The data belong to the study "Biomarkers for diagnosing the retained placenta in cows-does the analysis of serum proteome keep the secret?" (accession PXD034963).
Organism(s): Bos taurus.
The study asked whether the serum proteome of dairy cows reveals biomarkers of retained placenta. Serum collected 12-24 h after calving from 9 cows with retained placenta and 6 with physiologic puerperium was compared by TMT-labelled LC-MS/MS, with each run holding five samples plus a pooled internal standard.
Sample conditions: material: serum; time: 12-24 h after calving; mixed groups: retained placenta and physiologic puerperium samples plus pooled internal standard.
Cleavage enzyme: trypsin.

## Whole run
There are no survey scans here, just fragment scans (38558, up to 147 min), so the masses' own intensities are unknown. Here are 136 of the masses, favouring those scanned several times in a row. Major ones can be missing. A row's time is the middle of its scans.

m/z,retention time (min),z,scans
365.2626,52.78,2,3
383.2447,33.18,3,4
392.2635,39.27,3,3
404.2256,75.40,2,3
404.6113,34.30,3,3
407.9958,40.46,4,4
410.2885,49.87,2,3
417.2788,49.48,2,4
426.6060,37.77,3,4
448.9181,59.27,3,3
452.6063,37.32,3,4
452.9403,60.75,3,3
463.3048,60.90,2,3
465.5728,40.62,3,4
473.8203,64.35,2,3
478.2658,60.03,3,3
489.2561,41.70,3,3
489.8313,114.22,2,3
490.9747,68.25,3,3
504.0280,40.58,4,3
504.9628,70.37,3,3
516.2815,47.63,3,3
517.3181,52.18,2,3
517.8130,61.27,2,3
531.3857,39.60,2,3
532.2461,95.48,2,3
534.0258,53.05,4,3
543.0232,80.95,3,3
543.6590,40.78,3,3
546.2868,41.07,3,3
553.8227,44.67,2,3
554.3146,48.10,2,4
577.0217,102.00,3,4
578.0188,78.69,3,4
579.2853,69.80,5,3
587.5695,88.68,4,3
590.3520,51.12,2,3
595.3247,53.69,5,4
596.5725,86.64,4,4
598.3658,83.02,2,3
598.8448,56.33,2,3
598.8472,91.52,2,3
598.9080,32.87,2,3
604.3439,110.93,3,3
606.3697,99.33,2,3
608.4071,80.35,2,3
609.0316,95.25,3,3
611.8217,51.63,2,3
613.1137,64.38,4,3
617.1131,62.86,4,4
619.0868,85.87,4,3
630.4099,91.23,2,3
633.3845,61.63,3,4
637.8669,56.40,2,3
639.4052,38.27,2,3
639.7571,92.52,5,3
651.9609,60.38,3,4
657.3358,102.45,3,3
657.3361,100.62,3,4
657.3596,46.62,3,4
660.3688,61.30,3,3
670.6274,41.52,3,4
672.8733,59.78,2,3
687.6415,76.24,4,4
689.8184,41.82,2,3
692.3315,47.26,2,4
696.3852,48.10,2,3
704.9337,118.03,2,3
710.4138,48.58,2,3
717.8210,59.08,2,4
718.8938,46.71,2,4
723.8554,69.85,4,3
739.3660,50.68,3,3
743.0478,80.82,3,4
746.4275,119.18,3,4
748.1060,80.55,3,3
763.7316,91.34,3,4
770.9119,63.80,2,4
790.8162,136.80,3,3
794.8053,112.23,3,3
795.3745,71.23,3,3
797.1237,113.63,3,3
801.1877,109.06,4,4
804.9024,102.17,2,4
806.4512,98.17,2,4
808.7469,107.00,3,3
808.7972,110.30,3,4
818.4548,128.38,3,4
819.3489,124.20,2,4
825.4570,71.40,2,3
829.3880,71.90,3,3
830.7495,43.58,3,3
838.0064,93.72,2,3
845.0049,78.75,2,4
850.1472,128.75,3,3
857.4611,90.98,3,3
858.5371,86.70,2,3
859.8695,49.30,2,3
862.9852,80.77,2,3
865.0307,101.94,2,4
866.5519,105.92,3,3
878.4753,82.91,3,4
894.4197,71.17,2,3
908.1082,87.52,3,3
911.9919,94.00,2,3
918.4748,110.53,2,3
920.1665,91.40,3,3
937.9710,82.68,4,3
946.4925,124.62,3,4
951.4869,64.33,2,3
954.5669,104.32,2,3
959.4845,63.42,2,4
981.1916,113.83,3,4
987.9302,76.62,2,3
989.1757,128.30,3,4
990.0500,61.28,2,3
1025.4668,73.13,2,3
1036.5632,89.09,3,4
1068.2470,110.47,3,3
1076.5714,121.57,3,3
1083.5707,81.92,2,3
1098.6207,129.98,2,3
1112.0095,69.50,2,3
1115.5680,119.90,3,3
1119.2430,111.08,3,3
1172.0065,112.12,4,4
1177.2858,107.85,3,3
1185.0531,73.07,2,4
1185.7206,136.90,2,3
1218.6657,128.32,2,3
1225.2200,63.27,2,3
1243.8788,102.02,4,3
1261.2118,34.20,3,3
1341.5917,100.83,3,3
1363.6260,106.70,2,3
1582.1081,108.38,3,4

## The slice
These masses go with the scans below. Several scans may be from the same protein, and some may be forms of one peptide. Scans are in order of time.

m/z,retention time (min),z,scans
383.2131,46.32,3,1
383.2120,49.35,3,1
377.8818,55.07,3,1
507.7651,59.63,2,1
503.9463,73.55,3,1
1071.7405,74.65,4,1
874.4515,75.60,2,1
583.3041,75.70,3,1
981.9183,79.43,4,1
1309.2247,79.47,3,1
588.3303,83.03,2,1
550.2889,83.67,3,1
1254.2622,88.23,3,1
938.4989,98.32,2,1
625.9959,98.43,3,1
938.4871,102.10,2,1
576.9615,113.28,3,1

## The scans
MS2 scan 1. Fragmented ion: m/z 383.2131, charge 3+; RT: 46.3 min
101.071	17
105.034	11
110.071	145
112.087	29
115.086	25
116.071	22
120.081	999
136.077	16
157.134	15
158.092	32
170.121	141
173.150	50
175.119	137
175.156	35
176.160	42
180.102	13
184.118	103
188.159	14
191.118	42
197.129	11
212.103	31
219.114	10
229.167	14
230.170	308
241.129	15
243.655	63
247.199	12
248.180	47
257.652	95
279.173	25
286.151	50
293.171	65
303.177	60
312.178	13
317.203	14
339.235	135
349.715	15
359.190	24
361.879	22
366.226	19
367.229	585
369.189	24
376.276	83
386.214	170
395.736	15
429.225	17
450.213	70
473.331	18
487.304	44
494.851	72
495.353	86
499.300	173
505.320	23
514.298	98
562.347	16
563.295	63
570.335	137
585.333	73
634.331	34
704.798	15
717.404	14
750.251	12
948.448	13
Matched peaks: y1 175.119; y2 303.177; y3 450.213; y4 563.295; y5 634.331; b1 367.229; b1++ 184.118; b2 514.298; b2++ 257.652; b3 585.333; b3++ 293.171; b4++ 349.715; y1-NH3 158.092; y2-NH3 286.151; y3-CH4SO 386.214; y4-CH4SO 499.300; y5-CH4SO 570.335; y6-CH4SO 717.404; a1 339.235; parent-CH4SO+++ 361.879; int FA-CO 191.118; int FA 219.114; imm Q 101.071; imm H 110.071; imm R-NH3 112.087; imm F 120.081; whole tag 230.170
Candidate: [+229.1629]-HFALM[+15.9949]QR
ID confidence: 0.99
Runners-up: none close
Source protein: Vitronectin (VTN, Q3ZBS7)

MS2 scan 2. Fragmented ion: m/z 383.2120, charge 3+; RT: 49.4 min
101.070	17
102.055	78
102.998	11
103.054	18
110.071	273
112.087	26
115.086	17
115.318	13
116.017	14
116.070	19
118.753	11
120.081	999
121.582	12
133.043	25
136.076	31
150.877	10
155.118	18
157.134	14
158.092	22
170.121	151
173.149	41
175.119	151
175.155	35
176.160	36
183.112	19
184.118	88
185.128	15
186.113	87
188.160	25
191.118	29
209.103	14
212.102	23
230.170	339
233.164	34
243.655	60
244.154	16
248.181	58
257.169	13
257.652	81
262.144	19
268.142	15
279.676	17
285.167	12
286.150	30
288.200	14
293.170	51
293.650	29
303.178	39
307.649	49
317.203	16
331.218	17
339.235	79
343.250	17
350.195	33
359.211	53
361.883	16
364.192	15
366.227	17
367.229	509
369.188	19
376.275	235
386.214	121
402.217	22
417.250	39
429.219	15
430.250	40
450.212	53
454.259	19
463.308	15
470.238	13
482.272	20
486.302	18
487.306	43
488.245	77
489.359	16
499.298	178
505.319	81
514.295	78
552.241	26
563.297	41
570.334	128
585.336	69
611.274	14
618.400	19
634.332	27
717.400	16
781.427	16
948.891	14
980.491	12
Same precursor as scan 1, but 3 min later. Recurring here: scan 1's b2++, b3, b3++, y1, y2, y3, y4 and y5.
Matched peaks: y1 175.119; y2 303.178; y3 450.212; y4 563.297; y5 634.332; b1 367.229; b1++ 184.118; b2 514.295; b2++ 257.652; b3 585.336; b3++ 293.170; y1-NH3 158.092; y2-H2O 285.167; y2-NH3 286.150; y3-CH4SO 386.214; y4-CH4SO 499.298; y5-CH4SO 570.334; y6-CH4SO 717.400; a1 339.235; a2 486.302; int AL-CO 157.134; int AL 185.128; imm Q 101.070; imm H 110.071; imm R-NH3 112.087; imm F 120.081; whole tag 230.170
Candidate: [+229.1629]-HFALM[+15.9949]QR
ID confidence: 0.99
Runners-up: none close
Source protein: Vitronectin (VTN, Q3ZBS7)

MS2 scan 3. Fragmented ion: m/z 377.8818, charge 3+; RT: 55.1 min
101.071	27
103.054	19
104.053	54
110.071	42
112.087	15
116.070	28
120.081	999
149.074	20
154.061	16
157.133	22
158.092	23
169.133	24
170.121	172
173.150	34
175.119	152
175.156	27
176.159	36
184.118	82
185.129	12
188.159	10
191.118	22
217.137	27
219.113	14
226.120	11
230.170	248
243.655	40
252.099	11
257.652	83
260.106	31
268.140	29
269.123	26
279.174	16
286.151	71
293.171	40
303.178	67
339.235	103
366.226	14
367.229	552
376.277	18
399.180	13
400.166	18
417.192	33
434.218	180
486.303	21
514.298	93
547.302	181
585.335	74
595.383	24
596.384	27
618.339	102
Against scan 2, this peptide measures about 15.99 Da lighter. The peaks in common include scan 2's b1, b1++, b2, b2++, b3, b3++, y1 and y2. Shifted by that mass: scan 2's y3 to 434.218, y4 to 547.302, y5 to 618.339.
Matched peaks: y1 175.119; y2 303.178; y3 434.218; y4 547.302; y5 618.339; b1 367.229; b1++ 184.118; b2 514.298; b2++ 257.652; b3 585.335; b3++ 293.171; y1-NH3 158.092; y2-NH3 286.151; y3-NH3 417.192; a1 339.235; a2 486.303; int AL-CO 157.133; int AL 185.129; int FA-CO 191.118; int FA 219.113; int MQ 260.106; imm Q 101.071; imm M 104.053; imm H 110.071; imm R-NH3 112.087; imm F 120.081; whole tag 230.170
Candidate: [+229.1629]-HFALMQR
ID confidence: 0.99
Runners-up: none close
Source protein: Vitronectin (VTN, Q3ZBS7)

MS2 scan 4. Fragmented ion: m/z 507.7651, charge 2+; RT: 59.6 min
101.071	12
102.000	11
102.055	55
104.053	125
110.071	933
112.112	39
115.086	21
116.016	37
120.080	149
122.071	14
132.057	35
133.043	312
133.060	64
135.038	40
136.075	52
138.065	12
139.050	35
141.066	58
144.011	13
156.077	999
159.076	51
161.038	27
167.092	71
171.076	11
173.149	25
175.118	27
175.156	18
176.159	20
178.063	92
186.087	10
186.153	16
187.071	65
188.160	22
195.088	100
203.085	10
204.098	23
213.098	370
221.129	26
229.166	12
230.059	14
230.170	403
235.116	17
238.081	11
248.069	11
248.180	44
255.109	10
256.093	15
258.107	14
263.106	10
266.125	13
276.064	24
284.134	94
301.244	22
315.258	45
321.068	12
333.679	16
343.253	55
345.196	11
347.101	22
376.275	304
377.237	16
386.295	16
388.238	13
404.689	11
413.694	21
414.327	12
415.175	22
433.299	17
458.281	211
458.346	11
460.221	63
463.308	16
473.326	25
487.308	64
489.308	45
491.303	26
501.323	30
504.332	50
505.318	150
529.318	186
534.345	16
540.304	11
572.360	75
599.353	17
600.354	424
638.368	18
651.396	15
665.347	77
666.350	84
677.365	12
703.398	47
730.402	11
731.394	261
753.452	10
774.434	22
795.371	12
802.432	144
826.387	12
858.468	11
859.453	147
Matched peaks: y1 156.077; y2 213.098; y3 284.134; y4 415.175; b1 343.253; b2 458.281; b3 529.318; b4 600.354; b5 731.394; b6 802.432; b7 859.453; y1-H2O 138.065; y2-H2O 195.088; y3-H2O 266.125; a1 315.258; a3 501.323; a4 572.360; a5 703.398; a6 774.434; int DA-CO 159.076; int DA 187.071; int AM 203.085; int DAA 258.107; imm M 104.053; imm H 110.071; whole tag 230.170
Candidate: [+229.1629]-LDAAMAGH
ID confidence: 0.99
Runners-up: none close
Source protein: Vitronectin (VTN, Q3ZBS7)

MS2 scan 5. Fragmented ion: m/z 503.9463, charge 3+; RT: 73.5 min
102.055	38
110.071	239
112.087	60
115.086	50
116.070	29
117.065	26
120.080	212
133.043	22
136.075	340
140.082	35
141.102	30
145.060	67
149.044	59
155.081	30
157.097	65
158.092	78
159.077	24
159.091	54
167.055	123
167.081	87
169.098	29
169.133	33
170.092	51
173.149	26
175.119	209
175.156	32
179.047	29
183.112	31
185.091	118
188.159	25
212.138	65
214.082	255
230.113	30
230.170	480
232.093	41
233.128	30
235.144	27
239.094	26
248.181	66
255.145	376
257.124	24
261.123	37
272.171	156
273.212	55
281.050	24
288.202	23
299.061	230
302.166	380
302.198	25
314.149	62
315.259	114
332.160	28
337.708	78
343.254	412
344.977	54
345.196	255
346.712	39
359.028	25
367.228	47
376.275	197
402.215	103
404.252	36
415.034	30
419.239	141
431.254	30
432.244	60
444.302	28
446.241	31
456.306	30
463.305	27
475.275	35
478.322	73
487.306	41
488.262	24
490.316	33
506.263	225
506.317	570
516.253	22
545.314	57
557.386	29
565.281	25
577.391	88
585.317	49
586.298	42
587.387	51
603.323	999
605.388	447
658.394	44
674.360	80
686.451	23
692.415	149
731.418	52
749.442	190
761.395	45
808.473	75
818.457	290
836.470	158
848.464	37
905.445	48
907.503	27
Matched peaks: y1 175.119; y2 272.171; y3 419.239; y5 603.323; y5++ 302.166; y6 674.360; y7 761.395; y9 905.445; b1 343.254; b2 506.317; b3 605.388; b4 692.415; b5 749.442; b6 836.470; b7 907.503; y1-NH3 158.092; y2-NH3 255.145; y3-NH3 402.215; y4-H2O 488.262; y5-H2O 585.317; y5-NH3 586.298; b6-H2O 818.457; a1 315.259; a2 478.322; a3 577.391; a6 808.473; int SG-CO 117.065; int AP-CO 141.102; int SG 145.060; int PS-CO 157.097; int SA 159.077; int PS-H2O 167.081; int AP 169.098; int PS 185.091; int SGS-H2O 214.082; int SGS 232.093; int PSF-H2O 314.149; int PSF 332.160; imm R-NH3 112.087; imm F 120.080; imm Y 136.075; whole tag 230.170
Candidate: [+229.1629]-IYVSGSAPSFPR
ID confidence: 0.99
Runners-up: none close
Source protein: Vitronectin (VTN, Q3ZBS7)

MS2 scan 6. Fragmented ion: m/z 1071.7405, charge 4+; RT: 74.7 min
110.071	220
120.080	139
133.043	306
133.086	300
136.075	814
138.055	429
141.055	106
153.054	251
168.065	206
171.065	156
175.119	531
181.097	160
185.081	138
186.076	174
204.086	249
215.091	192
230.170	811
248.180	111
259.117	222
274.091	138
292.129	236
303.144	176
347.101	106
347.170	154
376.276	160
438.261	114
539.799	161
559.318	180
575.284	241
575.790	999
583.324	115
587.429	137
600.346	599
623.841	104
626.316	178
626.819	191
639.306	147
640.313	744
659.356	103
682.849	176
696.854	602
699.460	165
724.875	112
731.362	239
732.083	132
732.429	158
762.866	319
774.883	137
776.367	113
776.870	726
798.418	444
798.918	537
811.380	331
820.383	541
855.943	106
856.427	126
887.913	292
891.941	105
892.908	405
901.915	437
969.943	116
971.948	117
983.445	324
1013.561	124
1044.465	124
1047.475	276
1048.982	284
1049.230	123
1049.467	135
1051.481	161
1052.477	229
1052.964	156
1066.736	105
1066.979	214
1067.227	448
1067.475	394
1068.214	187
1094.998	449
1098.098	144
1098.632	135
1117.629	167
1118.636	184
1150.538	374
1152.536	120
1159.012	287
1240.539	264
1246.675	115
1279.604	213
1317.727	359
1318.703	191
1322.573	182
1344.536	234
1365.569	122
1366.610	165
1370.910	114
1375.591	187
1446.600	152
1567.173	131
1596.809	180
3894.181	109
Matched peaks: y1 175.119; y5 600.346; y7 1117.629; y7++ 559.318; y8 1246.675; y8++ 623.841; y9 1317.727; y9++ 659.356; y10++ 724.875; y11++ 798.418; y12++ 855.943; y15++ 1051.481; y16++ 1094.998; y17++ 1159.012; y18++ 1240.539; b1 587.429; b3++ 438.261; b5++ 575.790; b6 1279.604; b6++ 640.313; b7++ 696.854; b8++ 776.870; b9++ 820.383; b10++ 901.915; b11++ 983.445; b12++ 1047.475; y5-NH3 583.324; b9-H2O++ 811.380; b10-H2O++ 892.908; parent-H2O++++ 1066.736; parent-NH3++++ 1066.979; int YQ 292.129; int C[+57.0215]AD 347.101; imm F 120.080; imm C(cam) 133.043; imm Y 136.075; whole tag 230.170; y11++ isotope 798.918; parent-NH3++++ isotope 1067.227; parent-NH3++++ 2nd isotope 1067.475; y7 isotope 1118.636
Candidate: [+229.1629]-K[+229.1629]C[+57.0215]QC[+57.0215]DELC[+57.0215]SYYQSC[+57.0215]C[+57.0215]ADFMAEC[+57.0215]K[+229.1629]PQVTR as its M+2 isotope
ID confidence: 0.98
Runners-up: none close
Source protein: Vitronectin (VTN, Q3ZBS7)

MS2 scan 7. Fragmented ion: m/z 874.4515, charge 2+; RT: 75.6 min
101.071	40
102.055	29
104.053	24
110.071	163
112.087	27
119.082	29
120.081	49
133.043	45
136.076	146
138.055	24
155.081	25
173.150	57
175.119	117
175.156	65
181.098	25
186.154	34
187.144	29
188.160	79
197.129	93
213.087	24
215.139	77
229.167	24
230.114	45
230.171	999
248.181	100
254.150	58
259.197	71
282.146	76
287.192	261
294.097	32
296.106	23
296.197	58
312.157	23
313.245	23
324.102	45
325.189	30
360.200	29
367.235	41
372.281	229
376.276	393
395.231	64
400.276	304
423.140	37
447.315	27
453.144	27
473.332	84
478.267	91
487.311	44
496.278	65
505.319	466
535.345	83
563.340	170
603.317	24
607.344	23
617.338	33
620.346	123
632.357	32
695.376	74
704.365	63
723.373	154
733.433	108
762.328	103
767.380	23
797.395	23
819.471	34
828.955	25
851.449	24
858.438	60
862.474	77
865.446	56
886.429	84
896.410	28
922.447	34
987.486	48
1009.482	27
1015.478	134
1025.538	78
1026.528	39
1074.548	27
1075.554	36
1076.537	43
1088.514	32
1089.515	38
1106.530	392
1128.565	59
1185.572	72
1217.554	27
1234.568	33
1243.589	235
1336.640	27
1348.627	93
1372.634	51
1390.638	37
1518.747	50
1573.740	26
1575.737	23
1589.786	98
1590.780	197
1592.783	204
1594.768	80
Matched peaks: y1 376.276; y2 505.319; y3 620.346; y4 733.433; y5 862.474; y6 1025.538; y7 1185.572; y8 1348.627; b1 287.192; b2 400.276; b3 563.340; b4 723.373; b5 886.429; b6 1015.478; b7 1128.565; b8 1243.589; b9 1372.634; y2-H2O 487.311; y3-NH3 603.317; a1 259.197; a2 372.281; a3 535.345; a4 695.376; a5 858.438; a6 987.486; parent-H2O++ 865.446; int YC[+57.0215]-CO 296.106; int YC[+57.0215] 324.102; int C[+57.0215]YE 453.144; imm E 102.055; imm C(cam) 133.043; imm Y 136.076; whole tag 230.171
Candidate: [+229.1629]-GLYC[+57.0215]YELDEK[+229.1629]
ID confidence: 0.99
Runners-up: none close
Source protein: Vitronectin (VTN, Q3ZBS7)

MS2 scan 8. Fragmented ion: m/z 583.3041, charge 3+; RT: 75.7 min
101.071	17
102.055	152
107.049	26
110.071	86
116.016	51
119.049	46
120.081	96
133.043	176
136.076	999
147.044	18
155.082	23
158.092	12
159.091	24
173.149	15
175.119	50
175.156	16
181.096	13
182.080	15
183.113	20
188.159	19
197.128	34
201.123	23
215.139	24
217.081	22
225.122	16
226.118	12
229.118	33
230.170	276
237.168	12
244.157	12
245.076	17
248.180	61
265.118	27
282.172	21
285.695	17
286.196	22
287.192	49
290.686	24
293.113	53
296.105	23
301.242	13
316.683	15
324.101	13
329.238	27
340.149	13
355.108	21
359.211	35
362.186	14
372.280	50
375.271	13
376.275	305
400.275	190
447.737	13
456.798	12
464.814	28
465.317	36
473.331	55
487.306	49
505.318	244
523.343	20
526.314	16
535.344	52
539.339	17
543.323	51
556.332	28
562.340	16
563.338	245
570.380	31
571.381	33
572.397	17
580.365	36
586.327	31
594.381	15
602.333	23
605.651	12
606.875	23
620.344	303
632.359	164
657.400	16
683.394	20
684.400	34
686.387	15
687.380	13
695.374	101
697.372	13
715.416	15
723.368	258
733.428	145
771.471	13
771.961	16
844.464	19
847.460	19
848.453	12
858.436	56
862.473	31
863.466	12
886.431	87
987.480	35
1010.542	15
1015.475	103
Same neutral mass as scan 7, in a different charge state and at about the same time. Shared peaks include scan 7's b4, b5, b6, y1, y2, y3, y4 and y5.
Matched peaks: y1 376.275; y2 505.318; y3 620.344; y4 733.428; y5 862.473; b1 287.192; b2 400.275; b3 563.338; b4 723.368; b5 886.431; b6 1015.475; y2-H2O 487.306; y2-H2O++ 244.157; y3-H2O 602.333; y4-H2O 715.416; y5-H2O 844.464; a2 372.280; a3 535.344; a4 695.374; a5 858.436; a6 987.480; int LD-CO 201.123; int DE-CO 217.081; int LD 229.118; int DE 245.076; int YE-CO 265.118; int YE 293.113; int YC[+57.0215]-CO 296.105; int YC[+57.0215] 324.101; imm E 102.055; imm C(cam) 133.043; imm Y 136.076; whole tag 230.170
Candidate: [+229.1629]-GLYC[+57.0215]YELDEK[+229.1629]
ID confidence: 0.99
Runners-up: none close
Source protein: Vitronectin (VTN, Q3ZBS7)

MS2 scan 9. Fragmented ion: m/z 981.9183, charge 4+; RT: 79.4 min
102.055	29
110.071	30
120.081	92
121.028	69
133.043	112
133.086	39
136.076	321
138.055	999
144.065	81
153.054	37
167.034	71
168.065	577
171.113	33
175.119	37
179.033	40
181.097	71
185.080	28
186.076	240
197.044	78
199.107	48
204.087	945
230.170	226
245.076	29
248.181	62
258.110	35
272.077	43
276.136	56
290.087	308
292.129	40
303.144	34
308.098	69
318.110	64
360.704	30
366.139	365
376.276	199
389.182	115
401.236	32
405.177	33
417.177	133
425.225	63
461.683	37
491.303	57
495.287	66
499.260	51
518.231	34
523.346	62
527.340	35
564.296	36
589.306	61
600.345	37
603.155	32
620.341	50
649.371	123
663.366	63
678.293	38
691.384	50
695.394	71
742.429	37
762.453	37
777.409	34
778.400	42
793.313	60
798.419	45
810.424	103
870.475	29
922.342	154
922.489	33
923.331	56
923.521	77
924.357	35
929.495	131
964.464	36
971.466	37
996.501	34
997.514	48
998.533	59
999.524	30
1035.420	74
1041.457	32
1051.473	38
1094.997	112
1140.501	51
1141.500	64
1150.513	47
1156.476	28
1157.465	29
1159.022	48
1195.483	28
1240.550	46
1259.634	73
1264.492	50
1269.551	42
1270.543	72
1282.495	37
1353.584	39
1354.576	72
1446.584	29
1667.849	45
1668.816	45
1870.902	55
Matched peaks: y1 175.119; y5 600.345; y11++ 798.419; y14++ 971.466; y15++ 1051.473; y16++ 1094.997; y17++ 1159.022; y18++ 1240.550; b3 678.293; b4 793.313; b5 922.342; b7 1195.483; b8 1282.495; y17-NH3++ 1150.513; b8-H2O 1264.492; imm E 102.055; imm F 120.081; imm C(cam) 133.043; imm Y 136.076; whole tag 230.170
Candidate: [+229.1629]-C[+57.0215]QC[+57.0215]DELC[+57.0215]SYYQSC[+57.0215]C[+57.0215]ADFMAEC[+57.0215]K[+229.1629]PQVTR
ID confidence: 0.90
Runners-up: none close
Source protein: Vitronectin (VTN, Q3ZBS7)

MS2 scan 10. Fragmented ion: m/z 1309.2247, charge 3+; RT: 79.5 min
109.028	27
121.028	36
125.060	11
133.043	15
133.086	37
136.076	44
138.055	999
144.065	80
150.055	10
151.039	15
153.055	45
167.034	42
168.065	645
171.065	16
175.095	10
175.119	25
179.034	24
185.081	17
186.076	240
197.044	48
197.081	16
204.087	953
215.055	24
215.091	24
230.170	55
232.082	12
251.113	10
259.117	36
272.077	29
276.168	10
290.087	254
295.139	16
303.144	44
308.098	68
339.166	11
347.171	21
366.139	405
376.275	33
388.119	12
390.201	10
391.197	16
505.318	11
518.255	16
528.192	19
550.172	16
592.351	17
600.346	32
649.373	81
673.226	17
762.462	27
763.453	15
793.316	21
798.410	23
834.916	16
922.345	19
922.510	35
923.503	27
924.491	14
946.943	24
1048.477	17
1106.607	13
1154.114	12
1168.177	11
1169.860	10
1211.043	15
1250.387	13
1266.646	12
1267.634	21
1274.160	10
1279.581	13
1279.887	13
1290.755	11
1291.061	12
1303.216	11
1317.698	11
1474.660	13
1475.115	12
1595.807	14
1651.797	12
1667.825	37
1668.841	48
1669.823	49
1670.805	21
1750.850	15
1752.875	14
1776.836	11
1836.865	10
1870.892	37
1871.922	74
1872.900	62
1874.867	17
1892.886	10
Matched peaks: y1 175.119; y2 276.168; y5 600.346; y9 1317.698; y11 1595.807; y11++ 798.410; b1 390.201; b2 518.255; b4 793.316; b5 922.345; parent-NH3+++ 1303.216; imm C(cam) 133.043; imm Y 136.076; whole tag 230.170
Candidate: [+229.1629]-C[+57.0215]QC[+57.0215]DELC[+57.0215]SYYQSC[+57.0215]C[+57.0215]ADFMAEC[+57.0215]K[+229.1629]PQVTR as its M+1 isotope
ID confidence: 0.65
Runners-up: [+229.1629]-C[+57.0215]QC[+57.0215]DELC[+57.0215]SYYQ[+0.9840]SC[+57.0215]C[+57.0215]ADFMAEC[+57.0215]K[+229.1629]PQVTR, probability 0.05
The extra dalton could be deamidation or an isotope peak.
Source protein: Vitronectin (VTN, Q3ZBS7), if the peptide is right

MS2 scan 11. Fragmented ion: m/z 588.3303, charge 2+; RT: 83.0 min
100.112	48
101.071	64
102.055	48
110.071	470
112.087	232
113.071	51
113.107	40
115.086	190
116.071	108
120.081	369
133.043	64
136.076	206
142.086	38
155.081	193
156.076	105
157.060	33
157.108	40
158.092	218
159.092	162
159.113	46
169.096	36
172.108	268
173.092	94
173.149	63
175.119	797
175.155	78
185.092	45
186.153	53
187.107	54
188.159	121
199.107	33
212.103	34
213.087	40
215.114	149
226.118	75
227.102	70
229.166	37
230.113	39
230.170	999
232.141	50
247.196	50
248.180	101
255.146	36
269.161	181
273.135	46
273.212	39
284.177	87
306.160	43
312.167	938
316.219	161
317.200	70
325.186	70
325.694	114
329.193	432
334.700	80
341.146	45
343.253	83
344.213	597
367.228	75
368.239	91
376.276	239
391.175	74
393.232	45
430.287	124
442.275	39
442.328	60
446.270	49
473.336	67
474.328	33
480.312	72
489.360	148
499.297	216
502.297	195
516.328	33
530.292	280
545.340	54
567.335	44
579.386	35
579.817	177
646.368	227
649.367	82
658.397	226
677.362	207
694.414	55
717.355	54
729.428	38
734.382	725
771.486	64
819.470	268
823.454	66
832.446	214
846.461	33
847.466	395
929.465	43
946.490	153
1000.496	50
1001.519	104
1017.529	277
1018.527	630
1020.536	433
Matched peaks: y1 175.119; y2 232.141; y3 329.193; y4 442.275; y5 499.297; y6 646.368; y7 832.446; b1 344.213; b2 530.292; b3 677.362; b4 734.382; b5 847.466; y1-H2O 157.108; y1-NH3 158.092; y2-NH3 215.114; y3-NH3 312.167; b4-NH3 717.355; a1 316.219; a2 502.297; a3 649.367; a5 819.470; parent-NH3++ 579.817; int PG 155.081; int GLPG 325.186; int WFG 391.175; imm R-NH3 112.087; imm F 120.081; imm W 159.092; whole tag 230.170
Candidate: [+229.1629]-NWFGLPGR
ID confidence: 0.99
Runners-up: none close
Source protein: Vitronectin (VTN, Q3ZBS7)

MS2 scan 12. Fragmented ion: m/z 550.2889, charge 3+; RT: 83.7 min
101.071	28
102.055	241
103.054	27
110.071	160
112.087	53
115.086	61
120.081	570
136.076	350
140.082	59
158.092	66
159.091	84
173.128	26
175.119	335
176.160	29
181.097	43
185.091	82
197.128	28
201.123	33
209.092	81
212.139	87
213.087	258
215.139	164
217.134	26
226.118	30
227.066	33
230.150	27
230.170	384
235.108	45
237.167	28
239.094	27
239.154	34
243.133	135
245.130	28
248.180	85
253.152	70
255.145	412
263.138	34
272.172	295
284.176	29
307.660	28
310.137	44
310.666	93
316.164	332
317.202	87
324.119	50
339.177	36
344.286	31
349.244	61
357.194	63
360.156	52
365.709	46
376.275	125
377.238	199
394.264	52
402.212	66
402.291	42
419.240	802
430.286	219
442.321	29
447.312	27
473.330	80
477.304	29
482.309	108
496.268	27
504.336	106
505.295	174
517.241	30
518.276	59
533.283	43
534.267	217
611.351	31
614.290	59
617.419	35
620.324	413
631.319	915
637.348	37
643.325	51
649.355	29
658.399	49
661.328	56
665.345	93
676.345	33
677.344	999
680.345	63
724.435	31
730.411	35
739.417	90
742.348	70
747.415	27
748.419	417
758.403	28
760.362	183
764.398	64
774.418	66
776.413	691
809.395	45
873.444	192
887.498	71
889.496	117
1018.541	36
Matched peaks: y1 175.119; y2 272.172; y3 419.240; y4 534.267; y5 631.319; y5++ 316.164; y6 760.362; y7 873.444; b1 377.238; b2 505.295; b3 620.324; b4 677.344; b5 776.413; b6 889.496; b7 1018.541; y1-NH3 158.092; y2-NH3 255.145; y3-NH3 402.212; y4-NH3 517.241; y5-NH3 614.290; y6-H2O 742.348; b5-H2O 758.403; a1 349.244; a2 477.304; a4 649.355; a5 748.419; int PD-CO 185.091; int PD 213.087; int LE-CO 215.139; int FP-CO 217.134; int LE 243.133; int FP 245.130; int PDF 360.156; imm Q 101.071; imm E 102.055; imm R-NH3 112.087; imm F 120.081; whole tag 230.170
Candidate: [+229.1629]-FQDGVLEPDFPR
ID confidence: 0.99
Runners-up: none close
Source protein: Vitronectin (VTN, Q3ZBS7)
Probably co-isolated: [+229.1629]-SNSFVYLEPLPR, 3+, precursor 550.97. Ions: y4 482.309; b3 518.276; y5 611.351; b4 665.345; y6 724.435; y7 887.498

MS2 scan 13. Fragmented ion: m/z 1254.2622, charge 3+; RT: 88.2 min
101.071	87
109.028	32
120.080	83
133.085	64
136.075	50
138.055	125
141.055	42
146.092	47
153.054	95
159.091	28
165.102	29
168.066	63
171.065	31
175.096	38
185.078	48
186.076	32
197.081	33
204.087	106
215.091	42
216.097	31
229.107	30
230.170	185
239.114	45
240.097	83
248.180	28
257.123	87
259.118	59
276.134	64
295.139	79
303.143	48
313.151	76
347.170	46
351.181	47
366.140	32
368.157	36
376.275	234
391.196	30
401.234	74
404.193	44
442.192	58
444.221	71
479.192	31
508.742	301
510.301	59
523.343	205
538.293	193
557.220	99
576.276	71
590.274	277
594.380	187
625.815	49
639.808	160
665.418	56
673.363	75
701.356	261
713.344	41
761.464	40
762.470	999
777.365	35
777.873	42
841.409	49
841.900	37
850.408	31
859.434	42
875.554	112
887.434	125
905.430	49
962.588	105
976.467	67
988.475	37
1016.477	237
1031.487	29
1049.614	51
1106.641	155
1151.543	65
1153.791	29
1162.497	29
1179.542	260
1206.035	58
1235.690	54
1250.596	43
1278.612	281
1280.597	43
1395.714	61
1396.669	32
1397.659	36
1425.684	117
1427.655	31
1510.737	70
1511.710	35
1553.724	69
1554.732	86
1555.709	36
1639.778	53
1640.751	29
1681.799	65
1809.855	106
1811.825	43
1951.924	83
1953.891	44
Matched peaks: y1 376.275; y2 523.343; y3 594.380; y4 665.418; y5 762.470; y6 875.554; y7 962.588; y8 1049.614; y9 1106.641; y10 1235.690; y11 1395.714; y12 1510.737; y13 1639.778; y16 1951.924; y16++ 976.467; b2 401.234; b3 538.293; b4 701.356; b4++ 351.181; b5 887.434; b5++ 444.221; b6 1016.477; b6++ 508.742; b7 1179.542; b7++ 590.274; b8 1278.612; b8++ 639.808; b9 1425.684; b9++ 713.344; b10 1553.724; b10++ 777.365; b11 1681.799; b11++ 841.409; b12 1809.855; b12++ 905.430; y17-H2O++ 1031.487; b14-H2O++ 988.475; a3 510.301; a4 673.363; a7 1151.543; int SQ 216.097; int QQ 257.123; int FQ 276.134; int QPS-H2O 295.139; int QPS 313.151; int FQQ 404.193; int PSQE 442.192; int YWE 479.192; int PSQED 557.220; imm Q 101.071; imm F 120.080; imm Y 136.075; imm W 159.091; whole tag 230.170; b10++ isotope 777.873; b10 isotope 1554.732
Candidate: [+229.1629]-GNHYWEYVFQQQPSQEDC[+57.0215]EGSSLPAAFK[+229.1629]
ID confidence: 0.99
Runners-up: none close
Source protein: Vitronectin (VTN, Q3ZBS7)

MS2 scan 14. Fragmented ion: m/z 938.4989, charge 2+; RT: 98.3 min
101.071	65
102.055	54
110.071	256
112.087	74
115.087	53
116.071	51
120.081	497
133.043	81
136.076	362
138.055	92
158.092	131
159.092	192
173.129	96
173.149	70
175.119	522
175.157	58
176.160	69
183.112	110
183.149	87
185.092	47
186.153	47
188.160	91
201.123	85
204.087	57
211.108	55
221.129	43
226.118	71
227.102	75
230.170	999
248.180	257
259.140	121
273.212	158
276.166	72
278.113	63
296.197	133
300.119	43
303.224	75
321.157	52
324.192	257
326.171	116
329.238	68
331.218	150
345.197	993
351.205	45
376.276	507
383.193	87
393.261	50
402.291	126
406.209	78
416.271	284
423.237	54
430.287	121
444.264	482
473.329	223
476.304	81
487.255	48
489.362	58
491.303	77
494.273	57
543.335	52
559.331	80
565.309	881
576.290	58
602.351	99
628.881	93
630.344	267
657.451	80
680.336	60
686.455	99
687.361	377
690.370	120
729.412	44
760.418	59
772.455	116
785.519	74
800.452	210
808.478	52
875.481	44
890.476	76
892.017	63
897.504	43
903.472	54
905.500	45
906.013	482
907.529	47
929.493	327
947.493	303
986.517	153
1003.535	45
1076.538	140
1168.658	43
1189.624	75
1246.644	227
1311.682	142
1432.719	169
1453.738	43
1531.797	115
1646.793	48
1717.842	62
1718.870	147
Matched peaks: y1 175.119; y2 276.166; y3 423.237; y4 494.273; y5 565.309; y6 680.336; y8 890.476; y9 947.493; y10 1076.538; y11 1189.624; y12 1246.644; y13 1432.719; y14 1531.797; b1 345.197; b2 444.264; b3 630.344; b4 687.361; b5 800.452; b6 929.493; b7 986.517; b10 1311.682; b12 1453.738; y1-NH3 158.092; y2-NH3 259.140; y3-NH3 406.209; a2 416.271; a3 602.351; a5 772.455; int PID 326.171; int GPID 383.193; imm E 102.055; imm R-NH3 112.087; imm F 120.081; imm W 159.092; whole tag 230.170
Candidate: [+229.1629]-DVWGIEGPIDAAFTR
ID confidence: 0.90
Runners-up: none close
Source protein: Vitronectin (VTN, Q3ZBS7)

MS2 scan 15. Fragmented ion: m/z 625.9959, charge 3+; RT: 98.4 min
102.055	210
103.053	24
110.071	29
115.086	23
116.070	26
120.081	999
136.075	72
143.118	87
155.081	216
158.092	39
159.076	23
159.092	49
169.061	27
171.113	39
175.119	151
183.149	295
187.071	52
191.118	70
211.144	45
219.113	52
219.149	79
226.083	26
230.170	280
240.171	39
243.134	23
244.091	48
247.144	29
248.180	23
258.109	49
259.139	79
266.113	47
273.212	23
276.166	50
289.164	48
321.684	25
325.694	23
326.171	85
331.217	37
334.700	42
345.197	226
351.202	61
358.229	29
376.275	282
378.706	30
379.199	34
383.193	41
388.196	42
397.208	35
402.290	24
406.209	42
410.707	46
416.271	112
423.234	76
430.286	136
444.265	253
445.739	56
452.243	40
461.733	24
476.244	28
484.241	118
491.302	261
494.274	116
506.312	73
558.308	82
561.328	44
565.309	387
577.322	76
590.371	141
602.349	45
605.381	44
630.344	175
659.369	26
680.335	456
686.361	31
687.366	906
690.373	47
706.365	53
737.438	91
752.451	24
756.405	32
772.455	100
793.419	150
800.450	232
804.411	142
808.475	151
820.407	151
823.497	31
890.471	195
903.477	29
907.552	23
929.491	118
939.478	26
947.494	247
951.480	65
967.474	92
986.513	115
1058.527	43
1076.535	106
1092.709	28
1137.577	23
Same neutral mass as scan 14, in a different charge state and at about the same time. The peaks in common include that scan's y2, y3, y4, y5, y6, y8, y9 and y10.
Matched peaks: y1 175.119; y2 276.166; y3 423.234; y4 494.274; y5 565.309; y6 680.335; y7 793.419; y8 890.471; y8++ 445.739; y9 947.494; y10 1076.535; b1 345.197; b2 444.265; b3 630.344; b4 687.366; b5 800.450; b6 929.491; b7 986.513; y1-NH3 158.092; y2-NH3 259.139; y3-NH3 406.209; y10-H2O 1058.527; a2 416.271; a3 602.349; a4 659.369; a5 772.455; int GI-CO 143.118; int GP 155.081; int EG-CO 159.076; int EG-H2O 169.061; int GI 171.113; int PI-CO 183.149; int EG 187.071; int AF-CO 191.118; int PI 211.144; int AF 219.113; int IE 243.134; int DAA 258.109; int PID 326.171; int GPID 383.193; int IEGP 397.208; imm E 102.055; imm F 120.081; imm W 159.092; whole tag 230.170
Candidate: [+229.1629]-DVWGIEGPIDAAFTR
ID confidence: 0.99
Runners-up: none close
Source protein: Vitronectin (VTN, Q3ZBS7)
Probably co-isolated: [+229.1629]-TVM[+15.9949]ENFVAFVDK[+229.1629], 3+, precursor 625.34. Ions: y1 376.275; b2 430.286; y2 491.302; b3 577.322; y3 590.371; b4 706.365; y4 737.438; y5 808.475; b5 820.407; b6 967.474; b8 1137.577

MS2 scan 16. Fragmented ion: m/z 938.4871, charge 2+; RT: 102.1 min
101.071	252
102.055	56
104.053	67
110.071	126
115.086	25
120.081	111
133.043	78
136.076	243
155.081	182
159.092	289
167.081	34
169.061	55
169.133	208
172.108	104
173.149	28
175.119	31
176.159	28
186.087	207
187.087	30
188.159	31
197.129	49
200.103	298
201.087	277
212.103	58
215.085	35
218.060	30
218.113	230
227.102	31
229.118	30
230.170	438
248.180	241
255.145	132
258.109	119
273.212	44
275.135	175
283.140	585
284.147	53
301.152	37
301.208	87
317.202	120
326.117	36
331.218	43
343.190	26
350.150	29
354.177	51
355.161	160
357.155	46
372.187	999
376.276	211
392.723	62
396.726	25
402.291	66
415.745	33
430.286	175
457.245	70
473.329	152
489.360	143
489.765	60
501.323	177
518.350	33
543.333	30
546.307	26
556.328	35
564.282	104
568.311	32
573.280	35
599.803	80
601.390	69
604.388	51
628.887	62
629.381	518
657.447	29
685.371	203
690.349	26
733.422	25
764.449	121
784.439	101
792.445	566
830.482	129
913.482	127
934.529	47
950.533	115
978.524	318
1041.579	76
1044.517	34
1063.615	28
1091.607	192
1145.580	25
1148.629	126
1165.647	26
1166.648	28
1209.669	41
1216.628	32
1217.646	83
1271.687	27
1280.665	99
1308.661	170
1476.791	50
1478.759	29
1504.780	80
Matched peaks: y2 218.113; y3 275.135; y4 372.187; y6 568.311; b1 317.202; b2 430.286; b3 501.323; b4 629.381; b5 792.445; b6 978.524; b7 1091.607; b8 1148.629; b9 1308.661; b11 1504.780; y2-H2O 200.103; y2-NH3 201.087; y3-NH3 258.109; y4-H2O 354.177; y4-NH3 355.161; a2 402.291; a3 473.329; a4 601.390; a5 764.449; a6 950.533; a7 1063.615; a9 1280.665; a11 1476.791; int PG 155.081; int PV-CO 169.133; int GQ 186.087; int PV 197.129; int GC[+57.0215] 218.060; int PGQ 283.140; int YW 350.150; imm Q 101.071; imm C(cam) 133.043; imm Y 136.076; imm W 159.092; whole tag 230.170
Candidate: [+229.1629]-SIAQYWLGC[+57.0215]PVPGQA
ID confidence: 0.99
Runners-up: none close
Source protein: Vitronectin (VTN, Q3ZBS7)

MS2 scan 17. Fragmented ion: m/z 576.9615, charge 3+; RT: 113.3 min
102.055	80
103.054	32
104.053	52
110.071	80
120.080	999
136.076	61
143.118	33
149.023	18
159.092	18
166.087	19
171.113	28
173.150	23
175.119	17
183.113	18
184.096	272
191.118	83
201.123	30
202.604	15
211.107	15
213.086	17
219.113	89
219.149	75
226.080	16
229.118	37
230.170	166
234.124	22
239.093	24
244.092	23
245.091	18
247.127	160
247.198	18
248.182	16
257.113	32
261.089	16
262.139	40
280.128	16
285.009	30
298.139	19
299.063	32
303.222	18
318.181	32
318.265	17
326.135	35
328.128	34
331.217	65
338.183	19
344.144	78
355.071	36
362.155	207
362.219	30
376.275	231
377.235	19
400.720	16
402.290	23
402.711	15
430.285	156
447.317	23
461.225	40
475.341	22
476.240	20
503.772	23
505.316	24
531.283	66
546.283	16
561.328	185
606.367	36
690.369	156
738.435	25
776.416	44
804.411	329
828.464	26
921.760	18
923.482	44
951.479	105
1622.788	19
Matched peaks: no assignments
Candidate: not identified

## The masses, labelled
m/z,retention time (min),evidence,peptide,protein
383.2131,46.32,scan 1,[+229.1629]-HFALM[+15.9949]QR,VTN
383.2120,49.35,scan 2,[+229.1629]-HFALM[+15.9949]QR,VTN
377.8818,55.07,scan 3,[+229.1629]-HFALMQR,VTN
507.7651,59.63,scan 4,[+229.1629]-LDAAMAGH,VTN
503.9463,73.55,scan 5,[+229.1629]-IYVSGSAPSFPR,VTN
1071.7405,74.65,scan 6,[+229.1629]-K[+229.1629]C[+57.0215]QC[+57.0215]DELC[+57.0215]SYYQSC[+57.0215]C[+57.0215]ADFMAEC[+57.0215]K[+229.1629]PQVTR as its M+2 isotope,VTN
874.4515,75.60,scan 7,[+229.1629]-GLYC[+57.0215]YELDEK[+229.1629],VTN
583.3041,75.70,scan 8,[+229.1629]-GLYC[+57.0215]YELDEK[+229.1629],VTN
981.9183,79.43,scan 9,[+229.1629]-C[+57.0215]QC[+57.0215]DELC[+57.0215]SYYQSC[+57.0215]C[+57.0215]ADFMAEC[+57.0215]K[+229.1629]PQVTR,VTN
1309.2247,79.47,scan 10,[+229.1629]-C[+57.0215]QC[+57.0215]DELC[+57.0215]SYYQSC[+57.0215]C[+57.0215]ADFMAEC[+57.0215]K[+229.1629]PQVTR as its M+1 isotope (uncertain),"VTN, if the peptide is right"
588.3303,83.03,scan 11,[+229.1629]-NWFGLPGR,VTN
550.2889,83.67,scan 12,[+229.1629]-FQDGVLEPDFPR,VTN
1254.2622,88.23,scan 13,[+229.1629]-GNHYWEYVFQQQPSQEDC[+57.0215]EGSSLPAAFK[+229.1629],VTN
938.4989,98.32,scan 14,[+229.1629]-DVWGIEGPIDAAFTR,VTN
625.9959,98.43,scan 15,[+229.1629]-DVWGIEGPIDAAFTR,VTN
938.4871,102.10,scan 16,[+229.1629]-SIAQYWLGC[+57.0215]PVPGQA,VTN
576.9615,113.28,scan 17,unknown,-

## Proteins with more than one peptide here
- Scans 1, 2, 3, 4, 5, 6, 7, 8, 9, 11, 12, 13, 14, 15 and 16: 11 peptides of Vitronectin (VTN, Q3ZBS7). These scans cover residues 37-64, 173-182, 194-208, 226-237, 272-306, 334-361 and 462-476 of its 476 residues. Scan 10 may belong here too.